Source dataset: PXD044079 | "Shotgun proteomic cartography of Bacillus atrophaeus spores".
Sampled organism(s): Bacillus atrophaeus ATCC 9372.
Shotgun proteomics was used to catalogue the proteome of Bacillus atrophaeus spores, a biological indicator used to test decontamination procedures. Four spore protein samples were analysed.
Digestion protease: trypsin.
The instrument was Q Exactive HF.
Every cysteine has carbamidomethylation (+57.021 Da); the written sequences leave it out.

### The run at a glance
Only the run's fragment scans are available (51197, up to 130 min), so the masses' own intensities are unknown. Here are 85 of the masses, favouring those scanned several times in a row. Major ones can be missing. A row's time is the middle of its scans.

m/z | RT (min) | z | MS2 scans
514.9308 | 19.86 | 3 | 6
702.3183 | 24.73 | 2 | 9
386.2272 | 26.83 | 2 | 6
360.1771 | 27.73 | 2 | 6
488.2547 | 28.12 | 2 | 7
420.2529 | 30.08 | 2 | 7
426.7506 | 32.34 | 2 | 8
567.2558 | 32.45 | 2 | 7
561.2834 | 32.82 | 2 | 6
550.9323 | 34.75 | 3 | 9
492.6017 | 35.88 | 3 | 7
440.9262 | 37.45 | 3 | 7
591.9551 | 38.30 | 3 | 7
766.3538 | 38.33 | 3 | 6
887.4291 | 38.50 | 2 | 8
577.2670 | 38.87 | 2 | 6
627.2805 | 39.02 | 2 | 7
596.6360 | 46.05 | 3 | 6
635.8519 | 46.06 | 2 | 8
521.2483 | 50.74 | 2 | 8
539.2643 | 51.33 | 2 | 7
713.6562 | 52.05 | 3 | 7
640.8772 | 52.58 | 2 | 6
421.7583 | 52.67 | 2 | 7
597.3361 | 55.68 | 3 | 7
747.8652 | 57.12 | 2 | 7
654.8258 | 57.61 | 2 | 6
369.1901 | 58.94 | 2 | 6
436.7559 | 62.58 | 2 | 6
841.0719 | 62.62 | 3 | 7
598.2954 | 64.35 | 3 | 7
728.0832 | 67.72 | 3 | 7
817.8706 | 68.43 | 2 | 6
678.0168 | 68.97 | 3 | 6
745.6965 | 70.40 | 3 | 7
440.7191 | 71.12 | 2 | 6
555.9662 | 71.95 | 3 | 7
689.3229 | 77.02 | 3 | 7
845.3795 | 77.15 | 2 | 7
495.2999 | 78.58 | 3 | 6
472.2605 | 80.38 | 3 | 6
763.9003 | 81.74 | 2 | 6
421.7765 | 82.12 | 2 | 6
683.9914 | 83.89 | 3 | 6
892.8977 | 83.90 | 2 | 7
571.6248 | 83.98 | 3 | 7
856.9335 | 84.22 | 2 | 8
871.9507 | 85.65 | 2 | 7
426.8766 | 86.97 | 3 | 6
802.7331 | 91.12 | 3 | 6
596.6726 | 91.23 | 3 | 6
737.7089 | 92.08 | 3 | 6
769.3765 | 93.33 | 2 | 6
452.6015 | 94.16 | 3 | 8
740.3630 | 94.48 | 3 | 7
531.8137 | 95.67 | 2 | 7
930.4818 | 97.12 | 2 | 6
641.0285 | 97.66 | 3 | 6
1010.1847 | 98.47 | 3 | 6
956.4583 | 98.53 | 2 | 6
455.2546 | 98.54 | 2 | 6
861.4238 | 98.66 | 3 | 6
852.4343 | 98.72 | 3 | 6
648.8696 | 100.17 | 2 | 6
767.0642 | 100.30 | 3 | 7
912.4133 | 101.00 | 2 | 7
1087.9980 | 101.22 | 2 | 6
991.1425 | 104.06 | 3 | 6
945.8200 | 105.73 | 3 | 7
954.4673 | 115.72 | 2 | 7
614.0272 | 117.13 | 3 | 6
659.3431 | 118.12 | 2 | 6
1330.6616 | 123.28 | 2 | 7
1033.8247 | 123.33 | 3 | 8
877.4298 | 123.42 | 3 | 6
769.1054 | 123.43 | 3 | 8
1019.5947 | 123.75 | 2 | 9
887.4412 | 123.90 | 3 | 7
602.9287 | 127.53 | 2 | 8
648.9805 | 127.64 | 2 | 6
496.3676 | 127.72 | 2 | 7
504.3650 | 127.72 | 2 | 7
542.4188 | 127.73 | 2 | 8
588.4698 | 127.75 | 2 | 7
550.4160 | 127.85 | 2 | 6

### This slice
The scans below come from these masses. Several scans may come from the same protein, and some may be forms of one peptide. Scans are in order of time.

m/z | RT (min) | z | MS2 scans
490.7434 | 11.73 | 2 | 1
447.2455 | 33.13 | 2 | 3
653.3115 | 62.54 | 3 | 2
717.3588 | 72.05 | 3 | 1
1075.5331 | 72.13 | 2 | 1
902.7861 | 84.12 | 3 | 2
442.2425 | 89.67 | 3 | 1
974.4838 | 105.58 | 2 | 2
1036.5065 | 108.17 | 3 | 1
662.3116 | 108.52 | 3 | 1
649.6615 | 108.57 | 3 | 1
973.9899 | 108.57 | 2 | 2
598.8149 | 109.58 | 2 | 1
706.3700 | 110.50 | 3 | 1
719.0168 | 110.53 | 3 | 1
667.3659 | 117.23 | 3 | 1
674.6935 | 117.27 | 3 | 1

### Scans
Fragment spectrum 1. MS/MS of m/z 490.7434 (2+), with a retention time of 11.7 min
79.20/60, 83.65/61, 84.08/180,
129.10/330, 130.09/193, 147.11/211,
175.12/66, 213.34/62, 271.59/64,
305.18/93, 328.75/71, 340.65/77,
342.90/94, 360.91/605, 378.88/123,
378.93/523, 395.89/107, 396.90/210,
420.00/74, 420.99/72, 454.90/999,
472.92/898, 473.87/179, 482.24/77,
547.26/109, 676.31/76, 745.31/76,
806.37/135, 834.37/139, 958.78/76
Proposed sequence: RFNEESAK (confidence 90%)
Annotated peaks: 84.08 (K-NH3 immonium), 129.10 (y1-H2O), 130.09 (y1-NH3), 147.11 (y1), 305.18 (y3), 482.24 (precursor-NH3++), 547.26 (b4), 676.31 (b5), 745.31 (b6-H2O), 806.37 (y7-H2O), 834.37 (b7)

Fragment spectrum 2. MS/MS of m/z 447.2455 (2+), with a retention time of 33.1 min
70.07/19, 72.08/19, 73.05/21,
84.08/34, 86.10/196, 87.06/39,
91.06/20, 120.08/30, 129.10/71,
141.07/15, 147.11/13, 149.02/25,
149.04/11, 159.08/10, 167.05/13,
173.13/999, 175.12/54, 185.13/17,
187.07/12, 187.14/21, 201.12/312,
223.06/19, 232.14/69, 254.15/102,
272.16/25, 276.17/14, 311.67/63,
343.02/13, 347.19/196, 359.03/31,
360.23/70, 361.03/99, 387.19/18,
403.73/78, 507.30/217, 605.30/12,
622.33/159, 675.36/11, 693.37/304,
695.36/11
Proposed sequence: SLADFKGR (confidence 99%)
Annotated peaks: 84.08 (K-NH3 immonium), 86.10 (L/I immonium), 120.08 (F immonium), 159.08 (internal AD-CO), 173.13 (a2), 175.12 (y1), 185.13 (internal LA), 187.07 (internal AD), 201.12 (b2), 232.14 (y2), 254.15 (y4++), 272.16 (b3), 276.17 (internal FK), 311.67 (y5++), 347.19 (y6++), 360.23 (y3), 387.19 (b4), 403.73 (y7++), 507.30 (y4), 605.30 (y5-NH3), 622.33 (y5), 675.36 (y6-H2O), 693.37 (y6)

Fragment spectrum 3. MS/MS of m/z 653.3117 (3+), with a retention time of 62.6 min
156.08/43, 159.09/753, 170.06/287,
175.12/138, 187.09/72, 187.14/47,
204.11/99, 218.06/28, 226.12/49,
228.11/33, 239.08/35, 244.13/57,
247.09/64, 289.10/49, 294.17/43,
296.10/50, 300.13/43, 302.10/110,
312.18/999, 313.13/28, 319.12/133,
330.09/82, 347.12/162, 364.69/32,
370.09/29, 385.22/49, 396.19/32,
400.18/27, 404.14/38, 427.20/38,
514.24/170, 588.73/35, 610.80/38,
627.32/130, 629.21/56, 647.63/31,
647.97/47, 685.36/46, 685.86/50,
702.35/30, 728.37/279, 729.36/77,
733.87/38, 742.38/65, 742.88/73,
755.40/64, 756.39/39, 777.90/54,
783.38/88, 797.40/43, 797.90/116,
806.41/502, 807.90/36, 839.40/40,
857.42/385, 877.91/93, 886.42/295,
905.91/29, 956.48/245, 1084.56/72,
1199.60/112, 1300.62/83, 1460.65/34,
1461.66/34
Proposed sequence: WCGANGIDKVETLSDHR (confidence 99%)
Annotated peaks: 159.09 (W immonium), 175.12 (y1), 218.06 (internal CG), 244.13 (internal DK), 289.10 (internal CGA), 294.17 (y2-H2O), 300.13 (internal GANG), 312.18 (y2), 319.12 (a2), 347.12 (b2), 364.69 (y6++), 404.14 (b3), 427.20 (y3), 514.24 (y4), 627.32 (y5), 629.21 (b6-NH3), 647.63 (precursor-NH3+++), 647.97 (precursor-NH3+++ 13C), 685.36 (y12++), 685.86 (y12++ 13C), 728.37 (y6), 742.38 (y13++), 742.88 (y13++ 13C), 777.90 (y14++), 797.40 (y15-H2O++), 797.90 (y15-NH3++), 806.41 (y15++), 839.40 (y7-H2O), 857.42 (y7), 877.91 (y16-NH3++), 886.42 (y16++), 956.48 (y8), 1199.60 (y10)

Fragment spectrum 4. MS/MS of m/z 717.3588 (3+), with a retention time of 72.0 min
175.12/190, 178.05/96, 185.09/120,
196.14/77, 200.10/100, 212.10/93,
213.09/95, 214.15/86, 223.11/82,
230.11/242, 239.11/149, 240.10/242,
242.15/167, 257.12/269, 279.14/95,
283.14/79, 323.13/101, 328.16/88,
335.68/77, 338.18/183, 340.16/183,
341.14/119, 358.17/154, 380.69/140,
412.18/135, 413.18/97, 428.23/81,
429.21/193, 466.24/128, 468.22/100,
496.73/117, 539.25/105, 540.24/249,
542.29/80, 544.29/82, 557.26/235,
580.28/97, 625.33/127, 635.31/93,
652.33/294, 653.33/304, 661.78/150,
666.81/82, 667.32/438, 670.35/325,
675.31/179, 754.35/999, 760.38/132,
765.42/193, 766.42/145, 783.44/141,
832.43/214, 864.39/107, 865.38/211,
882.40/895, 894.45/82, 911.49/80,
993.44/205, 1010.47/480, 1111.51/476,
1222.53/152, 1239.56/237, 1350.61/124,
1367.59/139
Proposed sequence: QTAQQLIQQTQQSSNQYR (confidence 98%)
Annotated peaks: 175.12 (y1), 200.10 (internal AQ), 212.10 (b2-H2O), 213.09 (b2-NH3), 214.15 (internal QL-CO), 230.11 (b2), 242.15 (internal QL), 257.12 (internal QQ), 283.14 (b3-H2O), 328.16 (internal AQQ), 338.18 (y2), 340.16 (internal QQT-H2O), 358.17 (internal QQT), 412.18 (b4-NH3), 429.21 (b4), 466.24 (y3), 496.73 (y8-H2O++), 539.25 (b5-H2O), 540.24 (b5-NH3), 557.26 (b5), 580.28 (y4), 652.33 (b6-H2O), 653.33 (b6-NH3), 667.32 (y5), 670.35 (b6), 675.31 (y11-H2O++), 754.35 (y6), 765.42 (b7-H2O), 766.42 (b7-NH3), 783.44 (b7), 864.39 (y7-H2O), 865.38 (y7-NH3), 882.40 (y7), 894.45 (b8-NH3), 911.49 (b8), 993.44 (y8-NH3), 1010.47 (y8), 1111.51 (y9), 1222.53 (y10-NH3), 1239.56 (y10), 1350.61 (y11-NH3)

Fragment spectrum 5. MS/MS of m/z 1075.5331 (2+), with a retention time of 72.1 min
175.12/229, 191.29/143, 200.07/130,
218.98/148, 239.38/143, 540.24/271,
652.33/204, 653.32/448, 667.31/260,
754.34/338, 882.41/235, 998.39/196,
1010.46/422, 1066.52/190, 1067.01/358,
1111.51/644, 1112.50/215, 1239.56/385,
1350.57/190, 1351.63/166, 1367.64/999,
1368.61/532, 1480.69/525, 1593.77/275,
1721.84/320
The same neutral mass as scan 4, at another charge and at about the same time. The peaks in common include that scan's y1, y5, y6, y7, y8, y9 and y10.
Proposed sequence: QTAQQLIQQTQQSSNQYR (confidence 99%)
Annotated peaks: 175.12 (y1), 540.24 (b5-NH3), 652.33 (b6-H2O), 653.32 (b6-NH3), 667.31 (y5), 754.34 (y6), 882.41 (y7), 1010.46 (y8), 1066.52 (precursor-H2O++), 1067.01 (precursor-NH3++), 1111.51 (y9), 1239.56 (y10), 1350.57 (y11-NH3), 1367.64 (y11), 1480.69 (y12), 1593.77 (y13), 1721.84 (y14)

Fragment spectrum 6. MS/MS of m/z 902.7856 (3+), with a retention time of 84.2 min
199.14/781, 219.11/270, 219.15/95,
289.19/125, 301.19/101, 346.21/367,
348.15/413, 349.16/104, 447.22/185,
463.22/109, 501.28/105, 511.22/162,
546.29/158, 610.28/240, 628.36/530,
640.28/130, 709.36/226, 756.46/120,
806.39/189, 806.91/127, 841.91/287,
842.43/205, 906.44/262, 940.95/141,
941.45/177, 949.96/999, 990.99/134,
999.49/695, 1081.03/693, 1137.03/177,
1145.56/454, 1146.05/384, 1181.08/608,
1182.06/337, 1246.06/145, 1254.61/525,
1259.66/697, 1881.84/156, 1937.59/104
Proposed sequence: VVFAEYVSEATNHPNYEKPIEAAK (confidence 99%)
Annotated peaks: 199.14 (b2), 219.11 (internal FA), 289.19 (y3), 346.21 (b3), 348.15 (internal FAE), 349.16 (internal NHP), 447.22 (internal VFAE), 463.22 (internal AEYV), 511.22 (internal FAEY), 546.29 (b5), 628.36 (y6), 709.36 (b6), 756.46 (y7), 806.39 (y14++), 841.91 (y15++), 906.44 (y16++), 940.95 (y17-H2O++), 941.45 (y17-NH3++), 949.96 (y17++), 990.99 (y18-NH3++), 999.49 (y18++), 1081.03 (y19++), 1137.03 (y20-NH3++), 1145.56 (y20++), 1181.08 (y21++), 1254.61 (y22++), 1259.66 (y11)

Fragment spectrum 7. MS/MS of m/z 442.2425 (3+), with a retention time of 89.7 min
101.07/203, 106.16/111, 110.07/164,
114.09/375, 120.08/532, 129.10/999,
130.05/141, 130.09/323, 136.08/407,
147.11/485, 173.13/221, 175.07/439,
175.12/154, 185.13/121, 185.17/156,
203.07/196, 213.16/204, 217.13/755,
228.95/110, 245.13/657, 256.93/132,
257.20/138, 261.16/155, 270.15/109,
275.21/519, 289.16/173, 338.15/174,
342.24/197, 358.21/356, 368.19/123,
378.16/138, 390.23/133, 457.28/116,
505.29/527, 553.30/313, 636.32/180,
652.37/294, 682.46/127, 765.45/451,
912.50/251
Proposed sequence: DSIPFLVYDKK (confidence 99%)
Annotated peaks: 120.08 (F immonium), 129.10 (y1-H2O), 130.09 (y1-NH3), 136.08 (Y immonium), 147.11 (y1), 175.07 (a2), 185.17 (internal LV-CO), 203.07 (b2), 213.16 (internal LV), 217.13 (internal PF-CO), 245.13 (internal PF), 257.20 (y2-H2O), 275.21 (y2), 358.21 (internal IPF), 390.23 (y3), 457.28 (internal PFLV), 505.29 (y8++), 553.30 (y4), 652.37 (y5), 765.45 (y6)

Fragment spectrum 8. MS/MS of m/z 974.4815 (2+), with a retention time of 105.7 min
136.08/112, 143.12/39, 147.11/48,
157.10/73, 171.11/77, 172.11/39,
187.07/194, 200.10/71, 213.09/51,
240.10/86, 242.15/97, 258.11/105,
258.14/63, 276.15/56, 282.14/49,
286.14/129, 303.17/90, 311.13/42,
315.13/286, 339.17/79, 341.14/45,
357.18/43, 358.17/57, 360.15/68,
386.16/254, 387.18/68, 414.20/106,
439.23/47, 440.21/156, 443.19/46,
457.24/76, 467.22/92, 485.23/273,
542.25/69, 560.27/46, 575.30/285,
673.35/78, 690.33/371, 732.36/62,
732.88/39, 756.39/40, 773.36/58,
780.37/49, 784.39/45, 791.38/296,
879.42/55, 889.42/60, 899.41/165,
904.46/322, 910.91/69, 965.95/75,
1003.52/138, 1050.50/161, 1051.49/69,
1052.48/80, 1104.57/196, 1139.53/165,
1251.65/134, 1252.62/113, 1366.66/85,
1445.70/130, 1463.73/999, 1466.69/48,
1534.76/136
Proposed sequence: VGEQAPDFTVLTN(deam)GLEEK (confidence 99%)
Annotated peaks: 143.12 (internal GL-CO), 147.11 (y1), 157.10 (b2), 171.11 (internal GL), 172.11 (internal QA-CO), 187.07 (internal GE), 200.10 (internal QA), 213.09 (internal PD), 240.10 (internal EQ-H2O), 258.11 (internal EQ), 258.14 (a3), 276.15 (y2), 286.14 (b3), 315.13 (internal GEQ), 360.15 (internal PDF), 386.16 (internal GEQA), 414.20 (b4), 457.24 (a5), 467.22 (b5-H2O), 485.23 (b5), 560.27 (internal PDFTV), 575.30 (y5), 690.33 (y6), 732.36 (y13++), 773.36 (y7-H2O), 791.38 (y7), 904.46 (y8), 1003.52 (y9), 1104.57 (y10), 1251.65 (y11), 1366.66 (y12), 1445.70 (y13-H2O), 1463.73 (y13), 1534.76 (y14)

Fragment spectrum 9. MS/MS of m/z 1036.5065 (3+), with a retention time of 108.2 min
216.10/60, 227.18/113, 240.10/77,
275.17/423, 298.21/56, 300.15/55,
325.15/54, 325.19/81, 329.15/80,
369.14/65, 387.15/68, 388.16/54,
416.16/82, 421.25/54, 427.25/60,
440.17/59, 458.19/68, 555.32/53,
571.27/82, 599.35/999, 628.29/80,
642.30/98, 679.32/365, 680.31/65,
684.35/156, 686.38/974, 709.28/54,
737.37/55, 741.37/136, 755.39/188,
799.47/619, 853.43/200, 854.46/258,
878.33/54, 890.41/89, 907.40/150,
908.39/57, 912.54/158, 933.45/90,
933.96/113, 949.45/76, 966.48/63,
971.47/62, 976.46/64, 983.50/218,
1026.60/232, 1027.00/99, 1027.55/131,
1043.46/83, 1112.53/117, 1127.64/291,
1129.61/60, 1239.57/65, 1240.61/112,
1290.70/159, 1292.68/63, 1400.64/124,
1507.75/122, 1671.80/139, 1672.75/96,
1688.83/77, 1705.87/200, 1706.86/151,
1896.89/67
Proposed sequence: ILAEQEAVEEQCPTGCYTNLLSPNIAGK via the M+2 peak (confidence 99%)
Annotated peaks: 216.10 (internal TN), 227.18 (b2), 275.17 (y3), 298.21 (b3), 300.15 (internal EAV), 325.19 (internal PNI), 329.15 (internal AEQ), 369.14 (internal EQE-H2O), 387.15 (internal EQE), 416.16 (internal CPTG), 427.25 (b4), 458.19 (internal AEQE), 555.32 (b5), 599.35 (y6), 684.35 (b6), 686.38 (y7), 737.37 (b7-H2O), 755.39 (b7), 799.47 (y8), 853.43 (y16++), 854.46 (b8), 912.54 (y9), 933.45 (y17++), 933.96 (y17++ 13C), 966.48 (b9-NH3), 983.50 (b9), 1026.60 (y10), 1112.53 (b10), 1127.64 (y11), 1240.61 (b11), 1290.70 (y12), 1400.64 (b12), 1507.75 (y14), 1688.83 (y16-NH3), 1705.87 (y16)

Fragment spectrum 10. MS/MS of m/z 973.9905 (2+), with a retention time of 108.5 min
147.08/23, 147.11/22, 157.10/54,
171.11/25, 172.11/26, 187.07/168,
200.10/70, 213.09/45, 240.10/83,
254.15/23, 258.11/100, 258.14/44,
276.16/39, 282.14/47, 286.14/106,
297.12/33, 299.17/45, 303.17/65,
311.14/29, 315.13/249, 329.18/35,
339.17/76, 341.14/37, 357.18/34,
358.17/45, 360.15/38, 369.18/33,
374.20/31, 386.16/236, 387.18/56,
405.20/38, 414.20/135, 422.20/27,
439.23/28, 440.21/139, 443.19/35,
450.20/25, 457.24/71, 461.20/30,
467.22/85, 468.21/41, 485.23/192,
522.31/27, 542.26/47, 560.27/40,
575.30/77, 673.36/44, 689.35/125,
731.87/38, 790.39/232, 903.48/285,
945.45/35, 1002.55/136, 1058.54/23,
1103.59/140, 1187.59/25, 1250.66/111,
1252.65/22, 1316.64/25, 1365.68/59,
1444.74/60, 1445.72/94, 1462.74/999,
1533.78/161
Compared with scan 8, this peptide measures about 0.98 Da lighter. Recurring here: that scan's b2, b3, b4, b5, y1, y2 and y5. Shifted by that mass: that scan's y6 to 689.35, y7 to 790.39, y8 to 903.48, y9 to 1002.55, y10 to 1103.59.
Proposed sequence: VGEQAPDFTVLTNGLEEK (confidence 99%)
Annotated peaks: 147.11 (y1), 157.10 (b2), 171.11 (internal GL), 172.11 (internal QA-CO), 187.07 (internal GE), 200.10 (internal QA), 213.09 (internal PD), 240.10 (internal EQ-H2O), 258.11 (internal EQ), 258.14 (a3), 276.16 (y2), 286.14 (b3), 297.12 (internal GEQ-H2O), 315.13 (internal GEQ), 329.18 (internal LTN), 360.15 (internal PDF), 386.16 (internal GEQA), 405.20 (y3), 414.20 (b4), 457.24 (a5), 461.20 (internal PDFT), 467.22 (b5-H2O), 468.21 (b5-NH3), 485.23 (b5), 560.27 (internal PDFTV), 575.30 (y5), 673.36 (internal PDFTVL), 689.35 (y6), 731.87 (y13++), 790.39 (y7), 903.48 (y8), 1002.55 (y9), 1103.59 (y10), 1250.66 (y11), 1365.68 (y12), 1444.74 (y13-H2O), 1445.72 (y13-NH3), 1462.74 (y13), 1533.78 (y14)

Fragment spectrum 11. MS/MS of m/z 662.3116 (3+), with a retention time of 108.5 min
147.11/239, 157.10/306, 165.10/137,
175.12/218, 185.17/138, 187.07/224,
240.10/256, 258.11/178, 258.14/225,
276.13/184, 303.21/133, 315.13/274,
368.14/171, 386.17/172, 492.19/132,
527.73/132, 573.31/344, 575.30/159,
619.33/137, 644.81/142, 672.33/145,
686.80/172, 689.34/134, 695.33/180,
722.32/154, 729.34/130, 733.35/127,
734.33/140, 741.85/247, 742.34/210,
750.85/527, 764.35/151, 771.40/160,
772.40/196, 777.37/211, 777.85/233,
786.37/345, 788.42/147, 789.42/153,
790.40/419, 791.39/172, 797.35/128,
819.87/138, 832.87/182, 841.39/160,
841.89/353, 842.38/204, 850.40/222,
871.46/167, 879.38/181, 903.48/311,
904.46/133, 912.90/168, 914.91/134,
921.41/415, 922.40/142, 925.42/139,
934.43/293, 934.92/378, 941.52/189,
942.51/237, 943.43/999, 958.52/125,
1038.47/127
Against scan 10, this peptide measures about 37.95 Da heavier. Shared peaks include scan 10's b2, y1, y5, y6, y7 and y8. Moved by the same mass, divided by the ion's charge: scan 10's y13++ to 750.85.
Proposed sequence: VGEQAPDFTVLTNGLEEK and a calcium ion in place of two protons (+37.947 Da), position not fixed by the fragments (confidence 90%)
Annotated peaks: 147.11 (y1), 157.10 (b2), 187.07 (internal GE), 240.10 (internal EQ-H2O), 258.11 (internal EQ), 258.14 (a3), 315.13 (internal GEQ), 386.17 (internal GEQA), 575.30 (y5), 689.34 (y6), 741.85 (y13-H2O++), 742.34 (y13-NH3++), 750.85 (y13++), 777.37 (y14-H2O++), 777.85 (y14-NH3++), 786.37 (y14++), 790.40 (y7), 841.39 (y15-H2O++), 841.89 (y15-NH3++), 850.40 (y15++), 903.48 (y8), 914.91 (y16++), 934.43 (y17-H2O++), 934.92 (y17-NH3++), 943.43 (y17++)

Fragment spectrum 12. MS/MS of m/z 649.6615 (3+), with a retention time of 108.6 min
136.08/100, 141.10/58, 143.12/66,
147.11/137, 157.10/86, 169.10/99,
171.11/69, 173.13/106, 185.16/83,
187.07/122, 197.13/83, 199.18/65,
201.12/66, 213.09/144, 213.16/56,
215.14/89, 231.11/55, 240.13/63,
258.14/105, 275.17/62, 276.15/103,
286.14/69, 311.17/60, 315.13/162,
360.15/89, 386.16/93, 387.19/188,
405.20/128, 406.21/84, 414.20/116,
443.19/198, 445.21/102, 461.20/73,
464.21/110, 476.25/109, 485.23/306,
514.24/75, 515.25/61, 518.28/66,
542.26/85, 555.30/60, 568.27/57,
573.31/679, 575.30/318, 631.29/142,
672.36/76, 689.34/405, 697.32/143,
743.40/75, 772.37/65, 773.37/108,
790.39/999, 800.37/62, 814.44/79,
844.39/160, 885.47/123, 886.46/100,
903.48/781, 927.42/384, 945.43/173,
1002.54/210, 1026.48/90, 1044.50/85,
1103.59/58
Same neutral mass as scan 10, at another charge and at about the same time. Shared peaks include that scan's y2, y3, y5, y6, y7, y8, y9 and y10.
Proposed sequence: VGEQAPDFTVLTNGLEEK (confidence 99%)
Annotated peaks: 141.10 (internal AP-CO), 143.12 (internal GL-CO), 147.11 (y1), 157.10 (b2), 169.10 (internal AP), 171.11 (internal GL), 173.13 (internal TV-CO), 185.16 (internal VL-CO), 187.07 (internal GE), 197.13 (internal LT-H2O), 201.12 (internal TV), 213.09 (internal PD), 213.16 (internal VL), 215.14 (internal LT), 258.14 (a3), 276.15 (y2), 286.14 (b3), 315.13 (internal GEQ), 360.15 (internal PDF), 387.19 (y3-H2O), 405.20 (y3), 414.20 (b4), 461.20 (internal PDFT), 485.23 (b5), 518.28 (y4), 575.30 (y5), 689.34 (y6), 697.32 (b7), 773.37 (y7-NH3), 790.39 (y7), 844.39 (b8), 885.47 (y8-H2O), 903.48 (y8), 927.42 (b9-H2O), 945.43 (b9), 1002.54 (y9), 1026.48 (b10-H2O), 1044.50 (b10), 1103.59 (y10)

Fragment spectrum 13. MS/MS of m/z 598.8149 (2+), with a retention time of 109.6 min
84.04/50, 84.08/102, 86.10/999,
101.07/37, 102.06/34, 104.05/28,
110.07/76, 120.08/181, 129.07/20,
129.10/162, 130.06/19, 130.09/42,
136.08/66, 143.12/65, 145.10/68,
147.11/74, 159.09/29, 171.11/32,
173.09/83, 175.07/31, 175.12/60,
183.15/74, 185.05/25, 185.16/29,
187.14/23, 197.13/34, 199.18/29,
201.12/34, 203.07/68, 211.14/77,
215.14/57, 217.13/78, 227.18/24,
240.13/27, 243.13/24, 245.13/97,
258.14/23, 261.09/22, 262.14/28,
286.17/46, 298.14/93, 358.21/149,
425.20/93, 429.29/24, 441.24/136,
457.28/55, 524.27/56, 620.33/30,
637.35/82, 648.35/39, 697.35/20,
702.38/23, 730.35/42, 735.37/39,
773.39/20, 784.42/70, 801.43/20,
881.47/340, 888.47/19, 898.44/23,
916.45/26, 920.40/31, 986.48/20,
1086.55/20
Relative to scan 7, the neutral mass is about 128.09 Da lighter. The peaks in common include scan 7's b2 and y1. Shifted by that mass, divided by the ion's charge: that scan's y3 to 262.14 (y2 here), y4 to 425.20 (y3 here), y5 to 524.27 (y4 here), y6 to 637.35 (y5 here), y8++ to 441.24 (y7++ here).
Proposed sequence: DSIPFLVYDK (confidence 99%)
Annotated peaks: 84.08 (K-NH3 immonium), 86.10 (L/I immonium), 120.08 (F immonium), 129.10 (y1-H2O), 130.09 (y1-NH3), 136.08 (Y immonium), 147.11 (y1), 175.07 (a2), 183.15 (internal IP-CO), 185.05 (b2-H2O), 201.12 (internal SI), 203.07 (b2), 211.14 (internal IP), 217.13 (internal PF-CO), 245.13 (internal PF), 262.14 (y2), 298.14 (b3-H2O), 358.21 (internal IPF), 425.20 (y3), 441.24 (y7++), 457.28 (internal PFLV), 524.27 (y4), 637.35 (y5), 735.37 (internal PFLVYD), 784.42 (y6), 881.47 (y7)

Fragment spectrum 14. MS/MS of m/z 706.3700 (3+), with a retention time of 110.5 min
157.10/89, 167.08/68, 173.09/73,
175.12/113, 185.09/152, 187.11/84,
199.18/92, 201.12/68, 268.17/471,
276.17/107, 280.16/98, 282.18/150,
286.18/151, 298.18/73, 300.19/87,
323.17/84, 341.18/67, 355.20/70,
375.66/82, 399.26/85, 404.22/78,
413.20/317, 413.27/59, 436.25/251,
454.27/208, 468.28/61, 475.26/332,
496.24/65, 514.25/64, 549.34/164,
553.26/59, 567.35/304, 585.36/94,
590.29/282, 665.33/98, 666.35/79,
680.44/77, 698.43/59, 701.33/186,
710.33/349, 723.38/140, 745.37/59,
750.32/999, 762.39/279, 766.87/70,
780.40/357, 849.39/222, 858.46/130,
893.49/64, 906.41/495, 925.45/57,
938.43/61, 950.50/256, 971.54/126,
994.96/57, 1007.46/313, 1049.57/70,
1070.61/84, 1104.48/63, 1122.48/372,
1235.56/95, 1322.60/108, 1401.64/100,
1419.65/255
Proposed sequence: ATIISVIPSIDTGVCDAQTR (confidence 99%)
Annotated peaks: 157.10 (internal GV), 167.08 (internal PS-H2O), 173.09 (b2), 175.12 (y1), 185.09 (internal PS), 187.11 (internal SV), 201.12 (internal IS), 268.17 (b3-H2O), 276.17 (y2), 280.16 (internal IPS-H2O), 282.18 (internal ISV-H2O), 286.18 (b3), 298.18 (internal IPS), 300.19 (internal ISV), 375.66 (y6++), 399.26 (b4), 404.22 (y3), 413.20 (internal PSID), 413.27 (internal IISV), 468.28 (b5-H2O), 475.26 (y4), 514.25 (internal PSIDT), 567.35 (b6-H2O), 585.36 (b6), 590.29 (y5), 680.44 (b7-H2O), 701.33 (y13-H2O++), 710.33 (y13++), 750.32 (y6), 766.87 (y14++), 849.39 (y7), 906.41 (y8), 1007.46 (y9), 1104.48 (y10-H2O), 1122.48 (y10), 1235.56 (y11), 1322.60 (y12), 1401.64 (y13-H2O), 1419.65 (y13)
Another precursor seems to contribute: IKSDSDVLLVVGIGGSYLGAR [z=3] - 723.38 (y7), 745.37 (b7), 780.40 (y8), 858.46 (b8), 950.50 (y10), 971.54 (b9), 1049.57 (y11), 1070.61 (b10)

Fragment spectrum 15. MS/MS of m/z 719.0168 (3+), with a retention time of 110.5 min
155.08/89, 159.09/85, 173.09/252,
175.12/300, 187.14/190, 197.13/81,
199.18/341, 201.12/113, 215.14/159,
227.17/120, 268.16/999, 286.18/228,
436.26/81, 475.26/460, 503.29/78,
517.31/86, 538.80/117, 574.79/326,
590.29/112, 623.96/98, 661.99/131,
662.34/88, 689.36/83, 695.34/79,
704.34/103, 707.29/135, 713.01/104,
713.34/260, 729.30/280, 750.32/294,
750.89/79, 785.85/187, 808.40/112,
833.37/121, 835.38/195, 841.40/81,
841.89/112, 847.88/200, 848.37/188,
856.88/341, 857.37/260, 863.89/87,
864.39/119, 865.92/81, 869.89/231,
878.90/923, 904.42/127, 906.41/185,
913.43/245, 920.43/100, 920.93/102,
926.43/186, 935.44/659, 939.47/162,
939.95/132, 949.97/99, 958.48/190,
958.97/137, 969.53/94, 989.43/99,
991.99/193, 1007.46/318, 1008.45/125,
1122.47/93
Compared with scan 14, the neutral mass is about 37.94 Da heavier. Shared peaks include that scan's b2, b3, y1, y4, y5, y6, y8 and y9. Moved by the same mass, divided by the ion's charge: that scan's y13++ to 729.30, y14++ to 785.85.
Proposed sequence: ATIISVIPSIDTGVCDAQTR, carrying a calcium ion in place of two protons (+37.947 Da) at an undetermined site (confidence 90%)
Annotated peaks: 155.08 (b2-H2O), 173.09 (b2), 175.12 (y1), 187.14 (internal TI-CO), 197.13 (internal TI-H2O), 199.18 (internal II-CO), 201.12 (internal IS), 215.14 (internal TI), 227.17 (internal II), 268.16 (b3-H2O), 286.18 (b3), 475.26 (y4), 590.29 (y5), 623.96 (y17+++), 713.01 (precursor-H2O+++), 713.34 (precursor-NH3+++), 729.30 (y13++), 750.32 (y6), 785.85 (y14++), 835.38 (y15++), 869.89 (y16-H2O++), 878.90 (y16++), 906.41 (y8), 926.43 (y17-H2O++), 935.44 (y17++), 991.99 (y18++), 1007.46 (y9)

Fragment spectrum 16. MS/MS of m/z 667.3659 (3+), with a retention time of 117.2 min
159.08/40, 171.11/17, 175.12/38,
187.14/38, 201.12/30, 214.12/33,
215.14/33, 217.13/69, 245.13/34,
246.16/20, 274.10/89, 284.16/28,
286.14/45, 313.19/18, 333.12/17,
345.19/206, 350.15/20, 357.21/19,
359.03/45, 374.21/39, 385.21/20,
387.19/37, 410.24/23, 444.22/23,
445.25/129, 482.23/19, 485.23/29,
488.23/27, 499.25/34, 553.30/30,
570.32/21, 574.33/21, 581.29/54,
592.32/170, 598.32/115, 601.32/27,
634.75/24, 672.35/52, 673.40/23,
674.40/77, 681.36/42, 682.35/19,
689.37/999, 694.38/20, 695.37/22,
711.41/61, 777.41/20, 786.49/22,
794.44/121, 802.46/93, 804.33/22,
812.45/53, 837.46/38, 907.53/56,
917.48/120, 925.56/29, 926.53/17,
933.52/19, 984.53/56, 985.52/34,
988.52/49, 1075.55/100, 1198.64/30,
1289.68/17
Proposed sequence: LGDVNVLTISADLPFAQAR (confidence 99%)
Annotated peaks: 159.08 (internal SA), 171.11 (b2), 175.12 (y1), 187.14 (internal LT-CO), 201.12 (internal IS), 214.12 (internal VN), 215.14 (internal LT), 217.13 (internal PF-CO), 245.13 (internal PF), 246.16 (y2), 274.10 (internal SAD), 286.14 (b3), 313.19 (internal VNV), 345.19 (y6++), 357.21 (a4), 374.21 (y3), 385.21 (b4), 387.19 (internal ISAD), 444.22 (internal PFAQ), 445.25 (y4), 482.23 (b5-NH3), 499.25 (b5), 570.32 (a6), 581.29 (b6-NH3), 592.32 (y5), 598.32 (b6), 672.35 (y6-NH3), 689.37 (y6), 694.38 (b7-NH3), 711.41 (b7), 794.44 (b8-H2O), 802.46 (y7), 812.45 (b8), 907.53 (b9-H2O), 917.48 (y8), 988.52 (y9), 1075.55 (y10), 1198.64 (b12), 1289.68 (y12)

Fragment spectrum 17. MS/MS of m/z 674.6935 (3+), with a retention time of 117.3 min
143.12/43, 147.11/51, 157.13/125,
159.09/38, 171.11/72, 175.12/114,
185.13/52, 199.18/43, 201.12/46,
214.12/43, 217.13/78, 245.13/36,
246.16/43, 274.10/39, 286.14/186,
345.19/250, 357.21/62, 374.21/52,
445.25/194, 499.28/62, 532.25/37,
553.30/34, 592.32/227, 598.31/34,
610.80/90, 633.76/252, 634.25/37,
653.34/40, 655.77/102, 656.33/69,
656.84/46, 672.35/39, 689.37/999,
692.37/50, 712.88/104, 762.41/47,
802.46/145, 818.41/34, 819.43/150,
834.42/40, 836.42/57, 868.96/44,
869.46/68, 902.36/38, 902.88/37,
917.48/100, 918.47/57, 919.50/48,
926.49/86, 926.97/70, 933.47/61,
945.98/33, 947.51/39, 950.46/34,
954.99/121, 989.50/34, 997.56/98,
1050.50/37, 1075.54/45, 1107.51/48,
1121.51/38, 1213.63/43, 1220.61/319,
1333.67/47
Proposed sequence: unidentified

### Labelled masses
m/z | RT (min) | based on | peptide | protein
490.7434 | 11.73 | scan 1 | RFNEESAK | tpx
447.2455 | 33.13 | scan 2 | SLADFKGR | tpx
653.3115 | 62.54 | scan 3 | WCGANGIDKVETLSDHR | tpx
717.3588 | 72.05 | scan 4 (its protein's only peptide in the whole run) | QTAQQLIQQTQQSSNQYR | AMP-dependent synthetase and ligase (A0ABM5M2V0) (rests on one peptide)
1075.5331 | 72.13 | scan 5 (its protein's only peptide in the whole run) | QTAQQLIQQTQQSSNQYR | AMP-dependent synthetase and ligase (A0ABM5M2V0) (rests on one peptide)
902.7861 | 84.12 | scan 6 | VVFAEYVSEATNHPNYEKPIEAAK | tpx
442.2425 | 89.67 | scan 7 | DSIPFLVYDKK | Outer spore coat protein (Insoluble fraction) (A0ABM5LUY9)
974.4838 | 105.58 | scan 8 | VGEQAPDFTVLTN(deam)GLEEK | tpx
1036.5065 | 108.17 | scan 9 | ILAEQEAVEEQCPTGCYTNLLSPNIAGK via the M+2 peak | Outer spore coat protein (Insoluble fraction) (A0ABM5LUY9)
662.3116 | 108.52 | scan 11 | VGEQAPDFTVLTNGLEEK with a calcium ion in place of two protons (+37.947 Da); the site is not settled | tpx
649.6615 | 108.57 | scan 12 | VGEQAPDFTVLTNGLEEK | tpx
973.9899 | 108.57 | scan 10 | VGEQAPDFTVLTNGLEEK | tpx
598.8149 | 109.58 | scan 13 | DSIPFLVYDK | Outer spore coat protein (Insoluble fraction) (A0ABM5LUY9)
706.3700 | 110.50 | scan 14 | ATIISVIPSIDTGVCDAQTR | tpx
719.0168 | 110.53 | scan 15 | ATIISVIPSIDTGVCDAQTR with a calcium ion in place of two protons (+37.947 Da) (unlocalised) | tpx
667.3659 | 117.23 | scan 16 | LGDVNVLTISADLPFAQAR | tpx
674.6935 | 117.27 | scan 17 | unknown | -

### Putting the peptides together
- Scans 1, 2, 3, 6, 8, 10, 11, 12, 14, 15 and 16: 7 peptides of Thiol peroxidase (tpx, A0ABM5M002). These scans cover residues 20-109 and 140-163 of its 167 residues.
- Scans 7, 9 and 13: 3 peptides of Outer spore coat protein (Insoluble fraction) (BATR1942_03520, A0ABM5LUY9). These scans cover residues 21-59 of its 162 residues.